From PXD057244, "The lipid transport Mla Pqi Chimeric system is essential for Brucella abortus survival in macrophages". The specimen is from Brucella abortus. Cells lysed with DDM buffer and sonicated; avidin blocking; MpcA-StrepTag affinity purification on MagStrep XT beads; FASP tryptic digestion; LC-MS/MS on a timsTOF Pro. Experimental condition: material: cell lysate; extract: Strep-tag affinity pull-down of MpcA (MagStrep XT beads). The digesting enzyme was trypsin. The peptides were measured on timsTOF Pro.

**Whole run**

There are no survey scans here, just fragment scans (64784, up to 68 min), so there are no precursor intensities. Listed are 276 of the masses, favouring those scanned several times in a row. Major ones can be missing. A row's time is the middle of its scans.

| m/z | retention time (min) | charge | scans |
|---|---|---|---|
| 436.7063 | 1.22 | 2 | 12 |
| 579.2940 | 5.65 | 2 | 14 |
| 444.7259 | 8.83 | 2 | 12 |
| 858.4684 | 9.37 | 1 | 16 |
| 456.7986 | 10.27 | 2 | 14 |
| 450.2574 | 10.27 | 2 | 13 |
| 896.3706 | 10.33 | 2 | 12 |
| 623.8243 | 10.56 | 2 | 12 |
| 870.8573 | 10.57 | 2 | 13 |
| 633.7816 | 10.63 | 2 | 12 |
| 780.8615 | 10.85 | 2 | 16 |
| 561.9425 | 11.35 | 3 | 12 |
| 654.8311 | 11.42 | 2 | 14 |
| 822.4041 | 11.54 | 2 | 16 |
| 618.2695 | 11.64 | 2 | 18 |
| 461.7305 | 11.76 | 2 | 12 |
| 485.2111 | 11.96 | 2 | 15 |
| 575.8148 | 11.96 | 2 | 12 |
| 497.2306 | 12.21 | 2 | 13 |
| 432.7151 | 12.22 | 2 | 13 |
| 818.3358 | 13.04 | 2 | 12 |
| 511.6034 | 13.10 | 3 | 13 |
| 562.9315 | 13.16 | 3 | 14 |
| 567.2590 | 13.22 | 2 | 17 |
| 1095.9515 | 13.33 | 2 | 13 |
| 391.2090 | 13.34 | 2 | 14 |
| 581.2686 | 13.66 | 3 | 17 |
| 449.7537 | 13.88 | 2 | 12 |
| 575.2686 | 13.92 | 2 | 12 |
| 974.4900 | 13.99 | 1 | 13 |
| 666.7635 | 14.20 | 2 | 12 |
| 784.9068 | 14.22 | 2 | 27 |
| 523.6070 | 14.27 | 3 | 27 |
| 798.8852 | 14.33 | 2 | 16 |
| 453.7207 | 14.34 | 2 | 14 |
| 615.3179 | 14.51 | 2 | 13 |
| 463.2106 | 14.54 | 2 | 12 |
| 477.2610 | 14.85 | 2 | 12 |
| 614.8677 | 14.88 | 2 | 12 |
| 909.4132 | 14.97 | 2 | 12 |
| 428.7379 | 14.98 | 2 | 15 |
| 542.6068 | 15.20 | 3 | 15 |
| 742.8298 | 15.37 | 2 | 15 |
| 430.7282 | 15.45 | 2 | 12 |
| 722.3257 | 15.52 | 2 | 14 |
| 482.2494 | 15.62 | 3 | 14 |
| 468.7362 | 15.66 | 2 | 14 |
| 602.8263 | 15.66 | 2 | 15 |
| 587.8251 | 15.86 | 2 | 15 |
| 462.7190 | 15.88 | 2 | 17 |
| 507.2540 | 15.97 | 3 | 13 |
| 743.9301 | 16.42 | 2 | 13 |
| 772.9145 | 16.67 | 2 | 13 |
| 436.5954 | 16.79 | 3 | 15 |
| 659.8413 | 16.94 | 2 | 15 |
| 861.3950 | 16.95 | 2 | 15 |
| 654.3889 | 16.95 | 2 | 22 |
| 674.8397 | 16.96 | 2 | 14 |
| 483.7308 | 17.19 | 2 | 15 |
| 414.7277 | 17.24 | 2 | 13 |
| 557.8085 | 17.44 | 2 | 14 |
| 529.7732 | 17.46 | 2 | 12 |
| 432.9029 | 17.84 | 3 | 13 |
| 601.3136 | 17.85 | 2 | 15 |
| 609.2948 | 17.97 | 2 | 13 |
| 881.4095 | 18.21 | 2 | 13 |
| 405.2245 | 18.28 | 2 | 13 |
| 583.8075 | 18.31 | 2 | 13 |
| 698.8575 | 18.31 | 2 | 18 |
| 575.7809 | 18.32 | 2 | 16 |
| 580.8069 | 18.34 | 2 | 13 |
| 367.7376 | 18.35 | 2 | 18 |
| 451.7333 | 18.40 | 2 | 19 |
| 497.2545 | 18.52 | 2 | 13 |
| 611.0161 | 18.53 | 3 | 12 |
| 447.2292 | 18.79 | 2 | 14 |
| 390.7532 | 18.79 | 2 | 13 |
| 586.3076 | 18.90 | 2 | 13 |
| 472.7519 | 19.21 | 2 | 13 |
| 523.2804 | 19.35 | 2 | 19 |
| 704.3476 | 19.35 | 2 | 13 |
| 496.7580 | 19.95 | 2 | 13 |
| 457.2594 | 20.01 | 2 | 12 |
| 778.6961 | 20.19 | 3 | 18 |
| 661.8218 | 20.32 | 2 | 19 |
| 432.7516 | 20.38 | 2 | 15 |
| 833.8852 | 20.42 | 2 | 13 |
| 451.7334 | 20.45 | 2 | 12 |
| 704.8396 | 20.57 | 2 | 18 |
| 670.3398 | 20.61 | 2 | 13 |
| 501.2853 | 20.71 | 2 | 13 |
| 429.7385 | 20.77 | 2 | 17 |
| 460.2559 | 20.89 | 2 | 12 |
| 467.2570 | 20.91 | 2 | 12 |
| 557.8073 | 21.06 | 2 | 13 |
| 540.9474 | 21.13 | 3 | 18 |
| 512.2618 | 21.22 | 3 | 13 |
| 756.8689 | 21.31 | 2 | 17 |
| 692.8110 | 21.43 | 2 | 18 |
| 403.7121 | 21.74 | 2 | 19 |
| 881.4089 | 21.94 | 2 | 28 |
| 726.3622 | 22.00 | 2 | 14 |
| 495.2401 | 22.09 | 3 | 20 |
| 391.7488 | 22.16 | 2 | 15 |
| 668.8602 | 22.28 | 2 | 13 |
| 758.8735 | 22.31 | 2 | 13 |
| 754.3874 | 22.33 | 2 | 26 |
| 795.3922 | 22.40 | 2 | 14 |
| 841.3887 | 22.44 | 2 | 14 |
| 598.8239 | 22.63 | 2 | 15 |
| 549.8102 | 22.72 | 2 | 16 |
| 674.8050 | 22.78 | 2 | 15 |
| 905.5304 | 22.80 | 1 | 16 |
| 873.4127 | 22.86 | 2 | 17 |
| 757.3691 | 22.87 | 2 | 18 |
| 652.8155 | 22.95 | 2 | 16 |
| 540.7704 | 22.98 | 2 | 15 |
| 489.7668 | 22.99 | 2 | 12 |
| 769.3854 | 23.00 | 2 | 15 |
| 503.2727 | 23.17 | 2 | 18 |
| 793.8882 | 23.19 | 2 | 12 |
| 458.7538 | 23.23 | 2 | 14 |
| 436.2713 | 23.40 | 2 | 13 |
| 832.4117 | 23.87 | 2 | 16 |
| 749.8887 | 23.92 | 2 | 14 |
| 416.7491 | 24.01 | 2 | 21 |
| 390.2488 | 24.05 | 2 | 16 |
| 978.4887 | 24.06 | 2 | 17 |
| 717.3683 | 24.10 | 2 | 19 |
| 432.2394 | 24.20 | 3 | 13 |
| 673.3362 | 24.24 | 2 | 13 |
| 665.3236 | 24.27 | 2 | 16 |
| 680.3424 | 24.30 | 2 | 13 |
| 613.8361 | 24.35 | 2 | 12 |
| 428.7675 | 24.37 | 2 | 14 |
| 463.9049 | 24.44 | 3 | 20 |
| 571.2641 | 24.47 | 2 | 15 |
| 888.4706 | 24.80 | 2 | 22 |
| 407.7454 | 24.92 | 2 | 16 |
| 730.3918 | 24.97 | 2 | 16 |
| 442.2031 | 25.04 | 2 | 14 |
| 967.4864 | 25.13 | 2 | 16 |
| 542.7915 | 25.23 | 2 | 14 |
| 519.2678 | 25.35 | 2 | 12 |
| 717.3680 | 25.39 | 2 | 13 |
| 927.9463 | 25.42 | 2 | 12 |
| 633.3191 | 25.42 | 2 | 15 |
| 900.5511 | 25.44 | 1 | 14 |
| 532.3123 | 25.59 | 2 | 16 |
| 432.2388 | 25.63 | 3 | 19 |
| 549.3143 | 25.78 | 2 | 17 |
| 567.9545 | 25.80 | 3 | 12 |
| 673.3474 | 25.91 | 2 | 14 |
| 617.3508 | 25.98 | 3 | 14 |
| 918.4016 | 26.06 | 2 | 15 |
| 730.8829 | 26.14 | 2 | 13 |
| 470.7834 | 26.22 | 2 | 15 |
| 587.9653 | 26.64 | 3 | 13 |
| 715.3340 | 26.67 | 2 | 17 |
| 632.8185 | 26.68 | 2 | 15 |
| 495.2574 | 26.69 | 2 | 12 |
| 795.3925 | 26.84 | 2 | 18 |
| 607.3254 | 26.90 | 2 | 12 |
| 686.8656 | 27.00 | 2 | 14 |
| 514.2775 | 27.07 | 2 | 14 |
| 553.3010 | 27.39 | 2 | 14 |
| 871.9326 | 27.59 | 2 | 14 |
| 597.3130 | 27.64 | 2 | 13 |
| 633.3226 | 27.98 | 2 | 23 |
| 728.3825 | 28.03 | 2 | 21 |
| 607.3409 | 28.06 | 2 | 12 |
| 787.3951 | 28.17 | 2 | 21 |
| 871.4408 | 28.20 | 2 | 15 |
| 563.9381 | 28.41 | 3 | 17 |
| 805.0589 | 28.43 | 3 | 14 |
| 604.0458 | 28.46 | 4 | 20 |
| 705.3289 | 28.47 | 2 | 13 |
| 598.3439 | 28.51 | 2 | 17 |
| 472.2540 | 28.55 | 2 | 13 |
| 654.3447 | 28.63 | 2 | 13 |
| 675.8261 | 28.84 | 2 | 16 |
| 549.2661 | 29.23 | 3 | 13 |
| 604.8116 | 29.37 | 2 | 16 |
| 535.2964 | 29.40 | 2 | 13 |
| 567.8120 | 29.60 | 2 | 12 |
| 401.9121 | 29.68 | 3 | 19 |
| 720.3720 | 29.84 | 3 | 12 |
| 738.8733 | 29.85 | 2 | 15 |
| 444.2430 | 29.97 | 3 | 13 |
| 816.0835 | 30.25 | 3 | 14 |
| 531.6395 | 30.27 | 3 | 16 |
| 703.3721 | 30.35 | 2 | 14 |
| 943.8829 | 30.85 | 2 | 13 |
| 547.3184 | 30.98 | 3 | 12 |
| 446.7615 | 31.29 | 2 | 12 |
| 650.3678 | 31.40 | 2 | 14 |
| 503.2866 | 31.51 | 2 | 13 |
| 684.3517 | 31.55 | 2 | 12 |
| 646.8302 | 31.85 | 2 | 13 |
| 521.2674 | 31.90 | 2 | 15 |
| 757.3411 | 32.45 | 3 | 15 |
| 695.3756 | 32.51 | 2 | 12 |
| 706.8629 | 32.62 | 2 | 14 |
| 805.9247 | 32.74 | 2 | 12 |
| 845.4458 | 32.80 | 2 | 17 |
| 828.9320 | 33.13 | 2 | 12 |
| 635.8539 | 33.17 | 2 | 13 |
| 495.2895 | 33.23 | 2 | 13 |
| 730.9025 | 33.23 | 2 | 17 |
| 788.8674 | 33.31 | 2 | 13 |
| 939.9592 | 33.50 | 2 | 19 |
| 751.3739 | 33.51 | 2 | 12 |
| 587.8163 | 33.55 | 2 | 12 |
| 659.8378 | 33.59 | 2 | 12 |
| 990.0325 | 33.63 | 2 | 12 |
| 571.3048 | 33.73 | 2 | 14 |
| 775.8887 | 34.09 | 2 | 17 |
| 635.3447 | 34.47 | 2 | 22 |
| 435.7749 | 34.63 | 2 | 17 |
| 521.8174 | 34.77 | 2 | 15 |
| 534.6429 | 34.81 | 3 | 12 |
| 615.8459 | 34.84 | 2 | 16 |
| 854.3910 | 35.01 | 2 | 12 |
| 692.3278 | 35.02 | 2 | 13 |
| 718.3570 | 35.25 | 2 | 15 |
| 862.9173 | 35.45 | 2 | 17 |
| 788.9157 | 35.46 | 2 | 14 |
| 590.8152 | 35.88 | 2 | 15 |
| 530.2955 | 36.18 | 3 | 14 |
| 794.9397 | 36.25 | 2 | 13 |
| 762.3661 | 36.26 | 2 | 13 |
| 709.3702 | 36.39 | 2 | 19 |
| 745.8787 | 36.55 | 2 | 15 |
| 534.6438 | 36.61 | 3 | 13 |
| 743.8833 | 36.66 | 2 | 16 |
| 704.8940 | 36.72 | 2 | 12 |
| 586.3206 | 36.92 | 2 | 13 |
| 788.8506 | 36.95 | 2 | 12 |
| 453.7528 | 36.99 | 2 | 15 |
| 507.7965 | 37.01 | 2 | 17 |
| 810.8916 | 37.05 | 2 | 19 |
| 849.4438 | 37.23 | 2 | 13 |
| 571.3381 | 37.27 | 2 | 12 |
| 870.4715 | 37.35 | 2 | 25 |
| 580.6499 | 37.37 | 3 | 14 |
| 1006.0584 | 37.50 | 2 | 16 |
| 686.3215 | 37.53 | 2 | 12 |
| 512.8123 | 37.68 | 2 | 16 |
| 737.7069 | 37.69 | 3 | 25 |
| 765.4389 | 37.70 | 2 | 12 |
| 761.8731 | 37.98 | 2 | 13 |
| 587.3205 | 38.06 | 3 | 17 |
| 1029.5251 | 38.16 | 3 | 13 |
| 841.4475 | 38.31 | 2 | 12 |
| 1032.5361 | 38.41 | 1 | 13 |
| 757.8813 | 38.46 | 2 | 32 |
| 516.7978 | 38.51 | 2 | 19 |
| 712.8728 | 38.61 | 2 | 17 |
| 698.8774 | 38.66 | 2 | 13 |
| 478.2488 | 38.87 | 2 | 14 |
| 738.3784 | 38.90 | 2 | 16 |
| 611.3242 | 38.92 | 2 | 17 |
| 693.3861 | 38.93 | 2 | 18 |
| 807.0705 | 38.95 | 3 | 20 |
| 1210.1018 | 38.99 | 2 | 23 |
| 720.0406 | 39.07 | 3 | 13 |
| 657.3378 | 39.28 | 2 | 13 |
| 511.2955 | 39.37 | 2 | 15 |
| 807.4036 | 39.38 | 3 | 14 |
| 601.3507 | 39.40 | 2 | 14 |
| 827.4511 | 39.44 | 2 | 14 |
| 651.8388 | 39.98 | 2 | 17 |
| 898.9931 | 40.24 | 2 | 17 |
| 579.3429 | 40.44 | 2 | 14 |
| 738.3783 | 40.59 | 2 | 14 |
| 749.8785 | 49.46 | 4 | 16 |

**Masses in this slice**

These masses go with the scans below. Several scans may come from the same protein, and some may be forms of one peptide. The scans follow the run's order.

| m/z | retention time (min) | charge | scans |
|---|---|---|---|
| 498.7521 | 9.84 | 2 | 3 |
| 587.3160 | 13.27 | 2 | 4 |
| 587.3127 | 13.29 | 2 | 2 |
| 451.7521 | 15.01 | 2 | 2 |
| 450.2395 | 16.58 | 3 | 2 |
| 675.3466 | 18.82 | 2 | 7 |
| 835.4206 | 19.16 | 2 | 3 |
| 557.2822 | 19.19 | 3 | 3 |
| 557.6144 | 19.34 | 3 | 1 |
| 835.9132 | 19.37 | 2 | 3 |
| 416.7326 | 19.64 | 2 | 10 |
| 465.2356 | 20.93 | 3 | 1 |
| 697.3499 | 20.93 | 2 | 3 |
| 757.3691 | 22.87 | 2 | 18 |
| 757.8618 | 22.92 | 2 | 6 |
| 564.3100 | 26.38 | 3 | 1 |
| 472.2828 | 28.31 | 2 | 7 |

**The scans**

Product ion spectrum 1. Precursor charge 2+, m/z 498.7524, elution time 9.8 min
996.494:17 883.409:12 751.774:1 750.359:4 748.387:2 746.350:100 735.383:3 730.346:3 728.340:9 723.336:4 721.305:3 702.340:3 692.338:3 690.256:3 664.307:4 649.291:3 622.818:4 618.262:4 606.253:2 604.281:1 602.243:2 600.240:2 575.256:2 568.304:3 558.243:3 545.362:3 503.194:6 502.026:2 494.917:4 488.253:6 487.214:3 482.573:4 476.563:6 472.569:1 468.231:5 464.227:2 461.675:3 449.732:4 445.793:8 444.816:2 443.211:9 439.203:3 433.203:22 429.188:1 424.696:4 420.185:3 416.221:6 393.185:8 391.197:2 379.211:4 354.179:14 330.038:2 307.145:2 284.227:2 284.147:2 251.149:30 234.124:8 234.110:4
Best candidate: IHPGQAMDK (98%)
From: Glutamine synthetase (glnA, Q57DC5)
What each peak is:
746.350,y7
251.149,b2
433.203,y8-H2O++
996.494,p
354.179,int(PGQA)
883.409,y8
728.340,y7-H2O
393.185,y3
649.291,y6
575.256,y5-NH3

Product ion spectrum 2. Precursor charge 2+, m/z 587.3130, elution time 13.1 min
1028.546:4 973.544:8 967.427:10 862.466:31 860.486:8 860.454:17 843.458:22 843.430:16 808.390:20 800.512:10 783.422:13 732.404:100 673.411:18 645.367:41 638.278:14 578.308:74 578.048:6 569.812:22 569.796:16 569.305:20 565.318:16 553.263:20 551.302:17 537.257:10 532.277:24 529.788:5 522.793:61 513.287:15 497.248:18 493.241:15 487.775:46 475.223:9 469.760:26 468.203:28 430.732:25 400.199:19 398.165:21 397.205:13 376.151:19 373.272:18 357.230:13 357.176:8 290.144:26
Best candidate: EALQSLNKDR (99%)
From: Glutamine synthetase (glnA, Q57DC5)
What each peak is:
732.404,y6
578.308,p-H2O++
522.793,y9++
645.367,y5
290.144,y2
430.732,y7++
532.277,y4
860.454,y7
843.430,y7-NH3
973.544,y8

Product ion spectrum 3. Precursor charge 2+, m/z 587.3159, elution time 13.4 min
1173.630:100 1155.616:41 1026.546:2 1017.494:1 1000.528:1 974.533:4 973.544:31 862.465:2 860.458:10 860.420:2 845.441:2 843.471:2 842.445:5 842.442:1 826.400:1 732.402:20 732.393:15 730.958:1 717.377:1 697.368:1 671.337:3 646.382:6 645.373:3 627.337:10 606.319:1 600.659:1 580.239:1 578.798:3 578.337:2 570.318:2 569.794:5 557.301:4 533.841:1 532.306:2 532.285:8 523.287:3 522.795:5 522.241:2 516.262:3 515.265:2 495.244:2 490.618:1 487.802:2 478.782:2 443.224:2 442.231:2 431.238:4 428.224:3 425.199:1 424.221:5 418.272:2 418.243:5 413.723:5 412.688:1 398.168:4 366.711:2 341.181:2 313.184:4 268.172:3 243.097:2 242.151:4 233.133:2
The same precursor as scan 2 and at about the same time. The peaks in common include that scan's y4, y5, y6, y7, y8 and y9++.
Best candidate: EALQSLNKDR (99%)
From: Glutamine synthetase (glnA, Q57DC5)
What each peak is:
1173.630,p
973.544,y8
732.402,y6
860.458,y7
532.285,y4
424.221,b4-H2O
522.795,y9++
418.243,y3
842.445,y7-H2O
645.373,y5
578.798,p-NH3++
443.224,int(QSLN)
442.231,b4

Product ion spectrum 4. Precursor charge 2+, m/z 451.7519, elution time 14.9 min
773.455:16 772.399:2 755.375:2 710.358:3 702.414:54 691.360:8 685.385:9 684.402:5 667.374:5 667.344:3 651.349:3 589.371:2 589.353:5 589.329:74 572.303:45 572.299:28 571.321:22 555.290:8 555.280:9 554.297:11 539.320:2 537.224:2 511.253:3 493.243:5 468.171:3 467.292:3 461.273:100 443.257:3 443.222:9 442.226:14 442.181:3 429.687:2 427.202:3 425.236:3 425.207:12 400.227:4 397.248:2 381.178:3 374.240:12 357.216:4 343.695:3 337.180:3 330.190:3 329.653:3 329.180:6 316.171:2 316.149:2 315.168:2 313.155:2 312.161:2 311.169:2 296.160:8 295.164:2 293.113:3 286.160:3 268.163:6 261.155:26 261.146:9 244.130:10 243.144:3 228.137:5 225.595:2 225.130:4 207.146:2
Against scan 2, this peptide measures about 271.12 Da lighter. Moved by the same mass, divided by the ion's charge: scan 2's y4 to 261.155 (y2 here), y5 to 374.240 (y3 here), y6 to 461.273 (y4 here), y7 to 589.329 (y5 here), y7++ to 295.164 (y5++ here).
Best candidate: EALQSLNK (99%)
From: Glutamine synthetase (glnA, Q57DC5)
What each peak is:
461.273,y4
589.329,y5
702.414,y6
572.303,y5-NH3
261.155,y2
571.321,y5-H2O
773.455,y7
442.226,b4
374.240,y3
425.207,b4-NH3
244.130,y2-NH3
443.222,int(QSLN)
685.385,y6-NH3
296.160,b3-H2O
329.180,int(LQS)
684.402,y6-H2O
357.216,y3-NH3
286.160,y5-H2O++
443.257,y4-H2O
243.144,y2-H2O
511.253,b5-H2O
311.169,int(LQS-H2O)
295.164,y5++
315.168,int(SLN)

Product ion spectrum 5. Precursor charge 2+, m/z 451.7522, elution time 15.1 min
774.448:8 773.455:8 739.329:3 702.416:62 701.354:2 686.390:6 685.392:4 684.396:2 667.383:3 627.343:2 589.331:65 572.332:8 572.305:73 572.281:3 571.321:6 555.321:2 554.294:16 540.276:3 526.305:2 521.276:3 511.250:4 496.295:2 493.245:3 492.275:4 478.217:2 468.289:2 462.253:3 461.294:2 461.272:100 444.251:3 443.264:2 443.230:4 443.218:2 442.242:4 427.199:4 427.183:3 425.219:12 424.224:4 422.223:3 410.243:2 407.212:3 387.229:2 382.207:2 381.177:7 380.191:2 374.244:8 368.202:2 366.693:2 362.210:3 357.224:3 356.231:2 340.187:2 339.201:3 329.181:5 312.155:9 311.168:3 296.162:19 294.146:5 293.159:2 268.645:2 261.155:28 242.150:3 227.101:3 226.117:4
The same precursor as scan 4 and at about the same time. Shared peaks include that scan's y2, y3, y4, y5, y6 and y7.
Best candidate: EALQSLNK (99%)
From: Glutamine synthetase (glnA, Q57DC5)
What each peak is:
461.272,y4
572.305,y5-NH3
589.331,y5
702.416,y6
261.155,y2
296.162,b3-H2O
374.244,y3
773.455,y7
571.321,y5-H2O
329.181,int(LQS)
424.224,b4-H2O
685.392,y6-NH3
511.250,b5-H2O
444.251,y4-NH3
242.150,int(LQ)
443.264,y4-H2O
387.229,y7++
684.396,y6-H2O
356.231,y3-H2O

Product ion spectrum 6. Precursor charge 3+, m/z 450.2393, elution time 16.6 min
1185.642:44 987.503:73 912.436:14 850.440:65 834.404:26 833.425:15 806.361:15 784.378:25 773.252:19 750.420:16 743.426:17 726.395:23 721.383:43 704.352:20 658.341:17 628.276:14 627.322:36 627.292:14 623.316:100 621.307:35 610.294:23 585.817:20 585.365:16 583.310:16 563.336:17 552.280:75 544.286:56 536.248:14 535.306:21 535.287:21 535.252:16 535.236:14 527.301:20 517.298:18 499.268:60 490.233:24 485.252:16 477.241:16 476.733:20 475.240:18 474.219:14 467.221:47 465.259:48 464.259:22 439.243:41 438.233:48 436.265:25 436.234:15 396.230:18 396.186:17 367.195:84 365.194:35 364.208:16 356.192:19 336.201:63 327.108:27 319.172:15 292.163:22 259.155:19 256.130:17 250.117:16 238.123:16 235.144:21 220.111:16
Best candidate: YVVHQVANAYGK (99%)
From: Glutamine synthetase (glnA, Q57DC5)
What each peak is:
623.316,y6
367.195,y3
552.280,y5
987.503,y9
850.440,y8
336.201,int(VVH)
499.268,b4
438.233,y4
1185.642,y11
627.322,b5
365.194,int(VHQ)
726.395,b6
610.294,b5-NH3
235.144,a2
356.192,int(VANA)
535.252,y5-NH3
436.234,int(HQVA)
833.425,y8-NH3

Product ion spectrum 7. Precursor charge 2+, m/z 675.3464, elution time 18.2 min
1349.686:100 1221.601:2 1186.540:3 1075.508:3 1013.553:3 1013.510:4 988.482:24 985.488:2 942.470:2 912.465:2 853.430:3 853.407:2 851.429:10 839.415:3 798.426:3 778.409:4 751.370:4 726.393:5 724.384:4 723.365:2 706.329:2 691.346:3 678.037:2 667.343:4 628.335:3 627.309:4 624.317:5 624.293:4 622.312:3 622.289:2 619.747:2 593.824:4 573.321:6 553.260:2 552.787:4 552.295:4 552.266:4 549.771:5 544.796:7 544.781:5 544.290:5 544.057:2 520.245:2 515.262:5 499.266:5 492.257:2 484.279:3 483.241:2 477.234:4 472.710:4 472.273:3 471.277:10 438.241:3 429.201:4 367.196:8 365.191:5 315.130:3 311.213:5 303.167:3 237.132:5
Compared with scan 6, the neutral mass is about 0.98 Da heavier. Recurring here: scan 6's b4, b6, y3 and y4. Shifted by that mass: scan 6's y5 to 553.260, y6 to 624.293, y8 to 851.429, y9 to 988.482.
Best candidate: YVVHQVAN[+0.9840]AYGK (98%)
From: Glutamine synthetase (glnA, Q57DC5)
What each peak is:
1349.686,p
988.482,y9
851.429,y8
367.196,y3
544.796,y10++ iso1
544.290,y10++
726.393,b6
365.191,int(VHQ)
499.266,b4
593.824,y11++
624.293,y6
1186.540,b11-NH3
438.241,y4
483.241,b9-H2O++
706.329,y7-NH3
553.260,y5
492.257,b9++
912.465,b8
723.365,y7

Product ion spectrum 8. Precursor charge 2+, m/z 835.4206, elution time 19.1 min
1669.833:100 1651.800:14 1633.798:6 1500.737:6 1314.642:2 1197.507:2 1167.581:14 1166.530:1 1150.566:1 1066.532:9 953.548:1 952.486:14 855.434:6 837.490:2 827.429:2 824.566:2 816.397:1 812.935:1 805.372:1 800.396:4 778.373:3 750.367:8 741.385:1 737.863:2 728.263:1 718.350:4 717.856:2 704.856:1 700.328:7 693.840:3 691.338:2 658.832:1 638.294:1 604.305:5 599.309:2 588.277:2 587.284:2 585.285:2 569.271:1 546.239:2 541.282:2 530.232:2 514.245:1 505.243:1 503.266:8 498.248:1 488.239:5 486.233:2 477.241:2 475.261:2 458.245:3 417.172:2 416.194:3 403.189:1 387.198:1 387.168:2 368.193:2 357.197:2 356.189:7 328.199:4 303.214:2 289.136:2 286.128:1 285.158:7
Best candidate: AVNAFTNPSTNSYKR (99%)
From: Glutamine synthetase (glnA, Q57DC5)
What each peak is:
1669.833,p
1167.581,y10
952.486,y8
1066.532,y9
503.266,b5
750.367,y13++
285.158,b3
356.189,b4
700.328,b7-H2O
855.434,y7
604.305,b6
718.350,b7
328.199,a4
303.214,y2
486.233,b5-NH3
1314.642,y11
587.284,b6-NH3
1150.566,y10-NH3

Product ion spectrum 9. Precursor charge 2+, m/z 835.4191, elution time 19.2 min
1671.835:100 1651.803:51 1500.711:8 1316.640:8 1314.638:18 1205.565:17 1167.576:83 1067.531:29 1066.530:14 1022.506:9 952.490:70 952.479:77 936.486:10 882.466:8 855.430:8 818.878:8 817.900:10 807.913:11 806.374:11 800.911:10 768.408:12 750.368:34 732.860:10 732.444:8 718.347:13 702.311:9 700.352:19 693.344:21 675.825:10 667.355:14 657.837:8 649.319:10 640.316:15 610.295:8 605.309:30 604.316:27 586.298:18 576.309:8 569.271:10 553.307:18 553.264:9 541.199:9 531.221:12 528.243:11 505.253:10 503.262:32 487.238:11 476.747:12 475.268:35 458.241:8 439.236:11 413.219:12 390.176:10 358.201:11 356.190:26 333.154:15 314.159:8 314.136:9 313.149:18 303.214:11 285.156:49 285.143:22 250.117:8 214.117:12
Same precursor as scan 8 and at about the same time. The peaks in common include scan 8's b7, y2, y7, y8, y9, y10, y11 and y13++.
Best candidate: AVNAFTNPSTNSYKR (99%)
From: Glutamine synthetase (glnA, Q57DC5)
What each peak is:
1167.576,y10
952.490,y8
285.156,b3
475.268,a5
750.368,y13++
503.262,b5
604.316,b6
356.190,b4
693.344,y12++
700.352,b7-H2O
553.307,y4
586.298,b6-H2O
1314.638,y11
313.149,int(TNP)
333.154,int(NAF)
667.355,y5
1066.530,y9
718.347,b7
214.117,int(VN)
768.408,y6
476.747,y8++
303.214,y2
649.319,y11-NH3++
657.837,y11++
855.430,y7

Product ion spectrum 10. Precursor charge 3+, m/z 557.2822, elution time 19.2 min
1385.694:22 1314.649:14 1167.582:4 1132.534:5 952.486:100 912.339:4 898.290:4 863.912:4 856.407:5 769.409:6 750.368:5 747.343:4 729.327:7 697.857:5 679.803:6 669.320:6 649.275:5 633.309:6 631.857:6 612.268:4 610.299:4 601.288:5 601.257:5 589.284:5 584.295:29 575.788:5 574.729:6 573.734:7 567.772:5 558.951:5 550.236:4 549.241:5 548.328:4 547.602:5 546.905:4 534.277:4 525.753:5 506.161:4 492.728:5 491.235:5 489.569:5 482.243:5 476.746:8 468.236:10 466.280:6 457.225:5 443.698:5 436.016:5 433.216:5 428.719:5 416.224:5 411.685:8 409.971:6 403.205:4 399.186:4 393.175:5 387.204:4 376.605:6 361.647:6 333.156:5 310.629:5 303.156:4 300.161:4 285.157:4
The same neutral mass as scan 9, in a different charge state and at about the same time. The peaks in common include scan 9's b3, y8, y8++, y10, y11 and y13++.
Best candidate: AVNAFTNPSTNSYKR (90%)
From: Glutamine synthetase (glnA, Q57DC5)
What each peak is:
952.486,y8
584.295,y10++
1385.694,y12
1314.649,y11
468.236,y8-NH3++
476.746,y8++
466.280,y3
333.156,int(NAF)
750.368,y13++
285.157,b3
1167.582,y10

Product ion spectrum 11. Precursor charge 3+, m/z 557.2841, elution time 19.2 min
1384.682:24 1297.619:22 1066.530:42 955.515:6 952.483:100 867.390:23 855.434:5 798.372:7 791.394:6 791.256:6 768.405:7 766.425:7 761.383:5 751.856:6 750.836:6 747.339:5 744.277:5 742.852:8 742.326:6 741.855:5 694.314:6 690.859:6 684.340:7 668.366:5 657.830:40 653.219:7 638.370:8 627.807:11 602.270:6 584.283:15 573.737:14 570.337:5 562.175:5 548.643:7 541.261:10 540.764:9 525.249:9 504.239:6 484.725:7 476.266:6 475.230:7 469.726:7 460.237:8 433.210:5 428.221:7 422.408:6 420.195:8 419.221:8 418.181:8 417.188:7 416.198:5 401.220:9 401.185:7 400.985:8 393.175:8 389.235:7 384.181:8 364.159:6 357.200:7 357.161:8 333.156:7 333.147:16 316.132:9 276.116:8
The same neutral mass as scan 8, in a different charge state and at about the same time. The peaks in common include that scan's y7, y8 and y9.
Best candidate: AVNAFTNPSTNSYKR (90%)
From: Glutamine synthetase (glnA, Q57DC5)
What each peak is:
952.483,y8
1066.530,y9
657.830,y11++
1297.619,y11-NH3
584.283,y10++
525.249,y9-NH3++
419.221,y7-H2O++
333.156,int(NAF)
684.340,y12-H2O++
768.405,y6
428.221,y7++
798.372,b8-NH3
791.394,y14-NH3++
855.434,y7
741.855,y13-NH3++

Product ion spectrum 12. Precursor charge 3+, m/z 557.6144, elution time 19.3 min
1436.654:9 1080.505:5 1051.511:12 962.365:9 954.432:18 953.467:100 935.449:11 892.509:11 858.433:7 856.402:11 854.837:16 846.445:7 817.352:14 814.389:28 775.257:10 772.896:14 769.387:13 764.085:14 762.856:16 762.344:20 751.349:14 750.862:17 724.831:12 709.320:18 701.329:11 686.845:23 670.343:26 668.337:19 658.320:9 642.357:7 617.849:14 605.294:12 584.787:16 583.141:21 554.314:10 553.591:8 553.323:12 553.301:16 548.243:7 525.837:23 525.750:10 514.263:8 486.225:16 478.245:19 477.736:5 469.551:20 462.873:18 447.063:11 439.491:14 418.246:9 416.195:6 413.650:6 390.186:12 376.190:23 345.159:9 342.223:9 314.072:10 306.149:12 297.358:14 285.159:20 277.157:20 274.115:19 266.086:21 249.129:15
Compared with scan 11, the neutral mass is about 0.99 Da heavier. Shifted by that mass, divided by the ion's charge: that scan's y6 to 769.387, y8 to 953.467, y10++ to 584.787, y11++ to 658.320.
Best candidate: AVNAFTNPSTN[+0.9840]SYKR (90%)
From: Glutamine synthetase (glnA, Q57DC5)
What each peak is:
953.467,y8
376.190,y6-H2O++
277.157,y4++
285.159,b3
668.337,y5
750.862,y13++
553.301,y4
584.787,y10++
486.225,b5-NH3
769.387,y6
701.329,b7-NH3
856.402,y7
935.449,y8-H2O
525.750,y9-NH3++
658.320,y11++

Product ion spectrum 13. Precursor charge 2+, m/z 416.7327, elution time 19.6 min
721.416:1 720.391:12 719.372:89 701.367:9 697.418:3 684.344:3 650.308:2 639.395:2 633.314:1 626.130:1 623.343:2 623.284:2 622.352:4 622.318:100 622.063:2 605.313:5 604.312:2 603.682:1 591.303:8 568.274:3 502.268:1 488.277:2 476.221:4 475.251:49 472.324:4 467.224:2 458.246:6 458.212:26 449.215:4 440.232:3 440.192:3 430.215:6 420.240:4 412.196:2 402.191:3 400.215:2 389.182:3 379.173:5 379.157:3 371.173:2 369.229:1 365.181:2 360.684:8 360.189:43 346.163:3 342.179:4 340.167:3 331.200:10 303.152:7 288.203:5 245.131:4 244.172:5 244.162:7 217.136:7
Best candidate: IPFGSSPK (99%)
From: Glutamine synthetase (glnA, Q57DC5)
What each peak is:
622.318,y6
719.372,y7
475.251,y5
360.189,y7++
331.200,y3
701.367,y7-H2O
244.162,y2
303.152,y6-NH3++
245.131,int(PF)
389.182,int(PFGS)
400.215,y4-H2O
604.312,y6-H2O
502.268,b5

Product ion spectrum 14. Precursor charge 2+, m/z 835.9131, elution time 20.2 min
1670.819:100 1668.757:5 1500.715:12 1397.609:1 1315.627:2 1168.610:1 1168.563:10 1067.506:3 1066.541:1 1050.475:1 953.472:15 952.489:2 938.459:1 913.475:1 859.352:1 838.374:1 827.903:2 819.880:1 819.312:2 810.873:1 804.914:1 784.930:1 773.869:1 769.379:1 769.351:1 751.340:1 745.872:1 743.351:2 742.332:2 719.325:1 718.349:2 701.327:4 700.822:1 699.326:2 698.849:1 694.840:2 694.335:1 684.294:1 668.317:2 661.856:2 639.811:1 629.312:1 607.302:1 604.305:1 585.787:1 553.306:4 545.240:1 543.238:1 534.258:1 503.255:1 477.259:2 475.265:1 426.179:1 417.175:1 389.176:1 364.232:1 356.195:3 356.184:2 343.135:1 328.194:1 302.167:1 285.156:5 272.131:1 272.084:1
Same neutral mass as scan 12, at another charge. The peaks in common include scan 12's b3, y4, y6 and y8.
Best candidate: AVNAFTNPSTN[+0.9840]SYKR (95%)
From: Glutamine synthetase (glnA, Q57DC5)
What each peak is:
1670.819,p
953.472,y8
1500.715,y13
1168.563,y10
285.156,b3
701.327,b7-NH3
553.306,y4
1067.506,y9
356.195,b4
718.349,b7
1315.627,y11
742.332,y13-NH3++
1050.475,y9-NH3
503.255,b5
475.265,a5
534.258,y9++
769.379,y6
604.305,b6

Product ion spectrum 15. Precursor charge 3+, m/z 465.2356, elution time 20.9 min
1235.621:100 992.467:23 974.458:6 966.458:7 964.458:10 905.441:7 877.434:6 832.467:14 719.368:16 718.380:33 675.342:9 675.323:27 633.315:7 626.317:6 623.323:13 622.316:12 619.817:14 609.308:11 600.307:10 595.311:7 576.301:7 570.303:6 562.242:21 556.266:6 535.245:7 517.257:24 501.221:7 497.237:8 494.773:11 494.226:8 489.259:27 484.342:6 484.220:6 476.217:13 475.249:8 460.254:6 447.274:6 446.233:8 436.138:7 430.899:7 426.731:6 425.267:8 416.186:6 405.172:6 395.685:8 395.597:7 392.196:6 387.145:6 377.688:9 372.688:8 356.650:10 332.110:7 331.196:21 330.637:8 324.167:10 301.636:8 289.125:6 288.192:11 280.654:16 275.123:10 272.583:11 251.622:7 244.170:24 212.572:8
Relative to scan 13, the neutral mass is about 561.23 Da heavier. The peaks in common include that scan's y2, y3, y5, y6 and y7.
Best candidate: SASC[+57.0215]RIPFGSSPK (99%)
From: Glutamine synthetase (glnA, Q57DC5)
What each peak is:
1235.621,y11
675.323,b6
517.257,int(SC[+57.0215]RI)
244.170,y2
331.196,y3
562.242,b5
719.368,y7
832.467,y8
622.316,y6
494.773,y9++
609.308,y11-H2O++
377.688,b7-H2O++
475.249,y5

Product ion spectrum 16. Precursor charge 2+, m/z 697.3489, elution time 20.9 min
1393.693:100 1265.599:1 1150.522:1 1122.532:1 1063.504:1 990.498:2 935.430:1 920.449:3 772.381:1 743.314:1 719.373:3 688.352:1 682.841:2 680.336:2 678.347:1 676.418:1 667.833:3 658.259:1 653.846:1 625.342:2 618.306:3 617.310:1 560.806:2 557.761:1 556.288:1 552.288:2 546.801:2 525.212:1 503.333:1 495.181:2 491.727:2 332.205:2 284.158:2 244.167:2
Compared with scan 13, the neutral mass is about 561.23 Da heavier. The peaks in common include scan 13's y2 and y7. Moved by the same mass: scan 13's b5 to 1063.504 (b10 here).
Best candidate: SASC[+57.0215]RIPFGSSPK (90%)
From: Glutamine synthetase (glnA, Q57DC5)
What each peak is:
1393.693,p
618.306,y11++
719.373,y7
244.167,y2
688.352,p-H2O++
1122.532,a11
1150.522,b11
1063.504,b10
772.381,b7

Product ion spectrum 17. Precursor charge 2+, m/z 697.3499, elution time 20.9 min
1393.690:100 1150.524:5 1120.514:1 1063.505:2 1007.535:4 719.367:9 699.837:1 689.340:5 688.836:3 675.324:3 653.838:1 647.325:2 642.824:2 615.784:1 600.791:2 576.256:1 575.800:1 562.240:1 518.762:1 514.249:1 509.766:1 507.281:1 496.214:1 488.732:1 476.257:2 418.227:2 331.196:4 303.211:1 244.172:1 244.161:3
Same neutral mass as scan 15, at another charge and at about the same time. The peaks in common include scan 15's b5, b6, y3 and y7.
Best candidate: SASC[+57.0215]RIPFGSSPK (99%)
From: Glutamine synthetase (glnA, Q57DC5)
What each peak is:
1393.690,p
719.367,y7
1150.524,b11
689.340,p-NH3++ iso1
331.196,y3
244.161,y2
688.836,p-NH3++
675.324,b6
418.227,y4
647.325,a6
1063.505,b10
562.240,b5
653.838,y12++
488.732,b9++
615.784,b12-NH3++

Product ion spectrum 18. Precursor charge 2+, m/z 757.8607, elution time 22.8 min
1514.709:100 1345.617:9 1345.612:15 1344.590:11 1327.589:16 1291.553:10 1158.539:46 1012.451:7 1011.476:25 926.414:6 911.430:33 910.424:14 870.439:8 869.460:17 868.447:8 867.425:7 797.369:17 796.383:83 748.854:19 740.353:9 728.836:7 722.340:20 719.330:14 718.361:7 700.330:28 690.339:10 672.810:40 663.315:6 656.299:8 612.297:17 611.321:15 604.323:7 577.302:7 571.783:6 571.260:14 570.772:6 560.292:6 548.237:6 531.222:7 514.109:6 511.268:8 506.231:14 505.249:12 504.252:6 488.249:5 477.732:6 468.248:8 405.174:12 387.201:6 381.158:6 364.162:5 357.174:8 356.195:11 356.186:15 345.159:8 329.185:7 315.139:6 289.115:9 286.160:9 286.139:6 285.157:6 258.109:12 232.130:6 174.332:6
Best candidate: AVN[+0.9840]AFTNPSTNSYK (95%)
From: Glutamine synthetase (glnA, Q57DC5)
What each peak is:
1514.709,p
796.383,y7
1158.539,y10
672.810,y12++
1011.476,y9
722.340,y13++
748.854,p-H2O++
612.297,y5
1327.589,y12-NH3
571.260,y10-NH3++
910.424,y8
506.231,y9++
719.330,b7
1344.590,y12
357.174,b4
504.252,b5
570.772,y10-H2O++
286.139,b3

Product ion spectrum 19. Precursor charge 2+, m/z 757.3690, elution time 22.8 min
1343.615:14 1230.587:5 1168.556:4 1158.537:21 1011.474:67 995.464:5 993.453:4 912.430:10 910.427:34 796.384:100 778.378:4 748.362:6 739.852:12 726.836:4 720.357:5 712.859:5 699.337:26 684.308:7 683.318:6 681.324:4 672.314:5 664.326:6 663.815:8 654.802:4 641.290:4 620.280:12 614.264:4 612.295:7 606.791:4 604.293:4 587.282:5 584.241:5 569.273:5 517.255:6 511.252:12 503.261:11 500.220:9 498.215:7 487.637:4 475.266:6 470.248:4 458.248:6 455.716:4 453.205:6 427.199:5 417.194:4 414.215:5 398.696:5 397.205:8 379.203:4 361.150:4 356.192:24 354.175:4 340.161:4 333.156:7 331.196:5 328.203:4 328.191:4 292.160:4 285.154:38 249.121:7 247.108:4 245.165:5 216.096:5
Compared with scan 18, the neutral mass is about 0.98 Da lighter. Shared peaks include that scan's y5, y7, y8, y9 and y10. Shifted by that mass, divided by the ion's charge: that scan's b3 to 285.154, b4 to 356.192, b5 to 503.261, y12 to 1343.615, y12++ to 672.314.
Best candidate: AVNAFTNPSTNSYK (99%)
From: Glutamine synthetase (glnA, Q57DC5)
What each peak is:
796.384,y7
1011.474,y9
285.154,b3
910.427,y8
699.337,y6
356.192,b4
1158.537,y10
1343.615,y12
511.252,y4
503.261,b5
397.205,y3
249.121,int(FT)
333.156,int(NAF)
612.295,y5
748.362,p-H2O++
475.266,a5
398.696,y7++
672.314,y12++
216.096,int(TN)
587.282,b6-NH3
993.453,y9-H2O
778.378,y7-H2O
681.324,y6-H2O
455.716,y8++
379.203,y3-H2O

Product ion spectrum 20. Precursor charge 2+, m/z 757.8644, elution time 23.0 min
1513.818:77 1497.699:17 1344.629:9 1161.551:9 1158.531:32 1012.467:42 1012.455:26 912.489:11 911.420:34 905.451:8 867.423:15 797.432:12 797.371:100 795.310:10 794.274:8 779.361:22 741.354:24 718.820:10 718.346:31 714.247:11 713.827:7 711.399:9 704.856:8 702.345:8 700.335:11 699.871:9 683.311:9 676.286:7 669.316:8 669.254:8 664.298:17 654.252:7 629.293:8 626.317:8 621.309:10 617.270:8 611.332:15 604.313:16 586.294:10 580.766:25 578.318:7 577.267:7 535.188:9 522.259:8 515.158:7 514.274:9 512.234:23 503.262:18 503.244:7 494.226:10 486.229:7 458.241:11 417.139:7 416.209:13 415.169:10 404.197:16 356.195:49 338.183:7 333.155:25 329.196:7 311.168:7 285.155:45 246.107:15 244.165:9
Against scan 19, this peptide measures about 0.99 Da heavier. The peaks in common include scan 19's b3, b4 and b5. Moved by the same mass: scan 19's y4 to 512.234, y7 to 797.371, y8 to 911.420, y9 to 1012.455, y12 to 1344.629.
Best candidate: AVNAFTNPSTN[+0.9840]SYK (90%)
From: Glutamine synthetase (glnA, Q57DC5)
What each peak is:
797.371,y7
356.195,b4
285.155,b3
911.420,y8
718.346,b7
1012.455,y9
333.155,int(NAF)
512.234,y4
779.361,y7-H2O
503.262,b5
664.298,y12-NH3++
604.313,b6
700.335,b7-H2O
586.294,b6-H2O
494.226,y4-H2O
1344.629,y12
486.229,b5-NH3
713.827,y13-NH3++
338.183,b4-H2O

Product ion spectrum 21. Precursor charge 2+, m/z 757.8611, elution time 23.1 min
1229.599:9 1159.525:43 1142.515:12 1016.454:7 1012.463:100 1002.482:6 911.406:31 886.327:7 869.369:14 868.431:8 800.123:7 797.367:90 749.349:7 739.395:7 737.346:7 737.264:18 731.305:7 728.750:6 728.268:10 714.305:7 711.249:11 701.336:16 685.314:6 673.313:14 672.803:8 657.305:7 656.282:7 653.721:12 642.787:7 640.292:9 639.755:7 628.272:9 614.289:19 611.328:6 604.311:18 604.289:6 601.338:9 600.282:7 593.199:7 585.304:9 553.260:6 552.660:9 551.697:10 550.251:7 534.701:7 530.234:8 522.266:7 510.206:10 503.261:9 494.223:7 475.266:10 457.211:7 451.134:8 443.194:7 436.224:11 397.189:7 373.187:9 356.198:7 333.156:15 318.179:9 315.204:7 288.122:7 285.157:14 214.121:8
Same precursor as scan 20 and at about the same time. Recurring here: scan 20's b3, b4, b5, b6, y7, y8 and y9.
Best candidate: AVNAFTNPSTN[+0.9840]SYK (75%); another sequence or form (25%)
From: Glutamine synthetase (glnA, Q57DC5), if the peptide is right
What each peak is:
1012.463,y9
797.367,y7
1159.525,y10
911.406,y8
604.311,b6
701.336,b7-NH3
333.156,int(NAF)
285.157,b3
1142.515,y10-NH3
475.266,a5
503.261,b5
672.803,y12++
356.198,b4
494.223,y4-H2O
749.349,p-NH3++

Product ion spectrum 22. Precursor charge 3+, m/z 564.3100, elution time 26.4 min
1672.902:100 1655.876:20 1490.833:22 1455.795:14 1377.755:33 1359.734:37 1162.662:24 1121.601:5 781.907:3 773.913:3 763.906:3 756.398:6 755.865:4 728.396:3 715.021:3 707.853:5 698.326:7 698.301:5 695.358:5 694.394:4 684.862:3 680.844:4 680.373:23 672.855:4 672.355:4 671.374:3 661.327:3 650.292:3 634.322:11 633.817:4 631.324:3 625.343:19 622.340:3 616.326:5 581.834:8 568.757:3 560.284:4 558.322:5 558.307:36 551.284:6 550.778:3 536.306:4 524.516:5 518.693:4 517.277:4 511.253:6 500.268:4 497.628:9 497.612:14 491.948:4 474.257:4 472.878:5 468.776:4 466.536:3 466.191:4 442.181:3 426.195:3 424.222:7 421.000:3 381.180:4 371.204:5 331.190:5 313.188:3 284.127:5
Against scan 3, this peptide measures about 517.29 Da heavier. Moved by the same mass: scan 3's y5 to 1162.662 (y9 here), y7 to 1377.755 (y11 here), y8 to 1490.833 (y12 here).
Best candidate: EALQSLNKDREFLK (99%)
From: Glutamine synthetase (glnA, Q57DC5)
What each peak is:
1359.734,y11-H2O
558.307,p-H2O+++
1377.755,y11
1162.662,y9
680.373,y11-H2O++
1490.833,y12
625.343,y10++
634.322,b11-NH3++
581.834,y9++
424.222,b4-H2O
756.398,b7
511.253,b5-H2O
707.853,b12-NH3++
536.306,y4
500.268,b9++
633.817,b11-H2O++
313.188,int(ALQ)
728.396,a7
763.906,b13-H2O++

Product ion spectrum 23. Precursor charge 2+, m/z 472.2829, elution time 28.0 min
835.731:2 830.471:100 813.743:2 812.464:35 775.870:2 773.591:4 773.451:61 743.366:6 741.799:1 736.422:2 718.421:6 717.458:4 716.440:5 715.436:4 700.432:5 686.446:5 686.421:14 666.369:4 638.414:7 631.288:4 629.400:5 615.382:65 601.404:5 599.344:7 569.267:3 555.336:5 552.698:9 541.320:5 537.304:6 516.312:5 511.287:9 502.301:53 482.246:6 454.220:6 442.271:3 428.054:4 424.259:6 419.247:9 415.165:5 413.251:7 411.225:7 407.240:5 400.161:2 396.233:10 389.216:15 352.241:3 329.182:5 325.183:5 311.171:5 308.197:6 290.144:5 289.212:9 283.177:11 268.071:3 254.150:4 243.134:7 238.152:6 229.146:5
Best candidate: IGSALLVDR (99%)
From: Glutamate 5-kinase (proB, Q57B46)
What each peak is:
830.471,y8
615.382,y5
773.451,y7
502.301,y4
812.464,y8-H2O
389.216,y3
686.421,y6
308.197,y5++
424.259,b5-H2O
311.171,b4-H2O
290.144,y2
329.182,b4
442.271,b5

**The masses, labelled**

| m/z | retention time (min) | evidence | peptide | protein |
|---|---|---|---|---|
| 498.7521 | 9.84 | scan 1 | IHPGQAMDK | glnA |
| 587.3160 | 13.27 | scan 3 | EALQSLNKDR | glnA |
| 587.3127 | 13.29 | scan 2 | EALQSLNKDR | glnA |
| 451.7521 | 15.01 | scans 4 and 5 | EALQSLNK | glnA |
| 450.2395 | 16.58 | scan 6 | YVVHQVANAYGK | glnA |
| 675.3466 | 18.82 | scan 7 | YVVHQVAN[+0.9840]AYGK | glnA |
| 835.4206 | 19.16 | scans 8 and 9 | AVNAFTNPSTNSYKR | glnA |
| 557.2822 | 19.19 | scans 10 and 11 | AVNAFTNPSTNSYKR | glnA |
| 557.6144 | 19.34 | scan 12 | AVNAFTNPSTN[+0.9840]SYKR | glnA |
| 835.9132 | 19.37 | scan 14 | AVNAFTNPSTN[+0.9840]SYKR | glnA |
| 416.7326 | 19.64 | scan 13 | IPFGSSPK | glnA |
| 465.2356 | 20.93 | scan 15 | SASC[+57.0215]RIPFGSSPK | glnA |
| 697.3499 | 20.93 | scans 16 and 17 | SASC[+57.0215]RIPFGSSPK | glnA |
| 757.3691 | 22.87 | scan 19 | AVNAFTNPSTNSYK | glnA |
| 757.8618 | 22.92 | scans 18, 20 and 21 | AVN[+0.9840]AFTNPSTNSYK | glnA |
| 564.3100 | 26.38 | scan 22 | EALQSLNKDREFLK | glnA |
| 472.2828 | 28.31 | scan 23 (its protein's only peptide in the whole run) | IGSALLVDR | proB (rests on one peptide) |

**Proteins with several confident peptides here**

- Scans 1, 2, 3, 4, 5, 6, 7, 8, 9, 10, 11, 12, 13, 14, 15, 16, 17, 18, 19, 20 and 22: 9 peptides of Glutamine synthetase (glnA, Q57DC5). These scans cover residues 241-252, 308-322, 341-353, 387-395 and 417-430 of its 469 residues. Scan 21 may belong here too.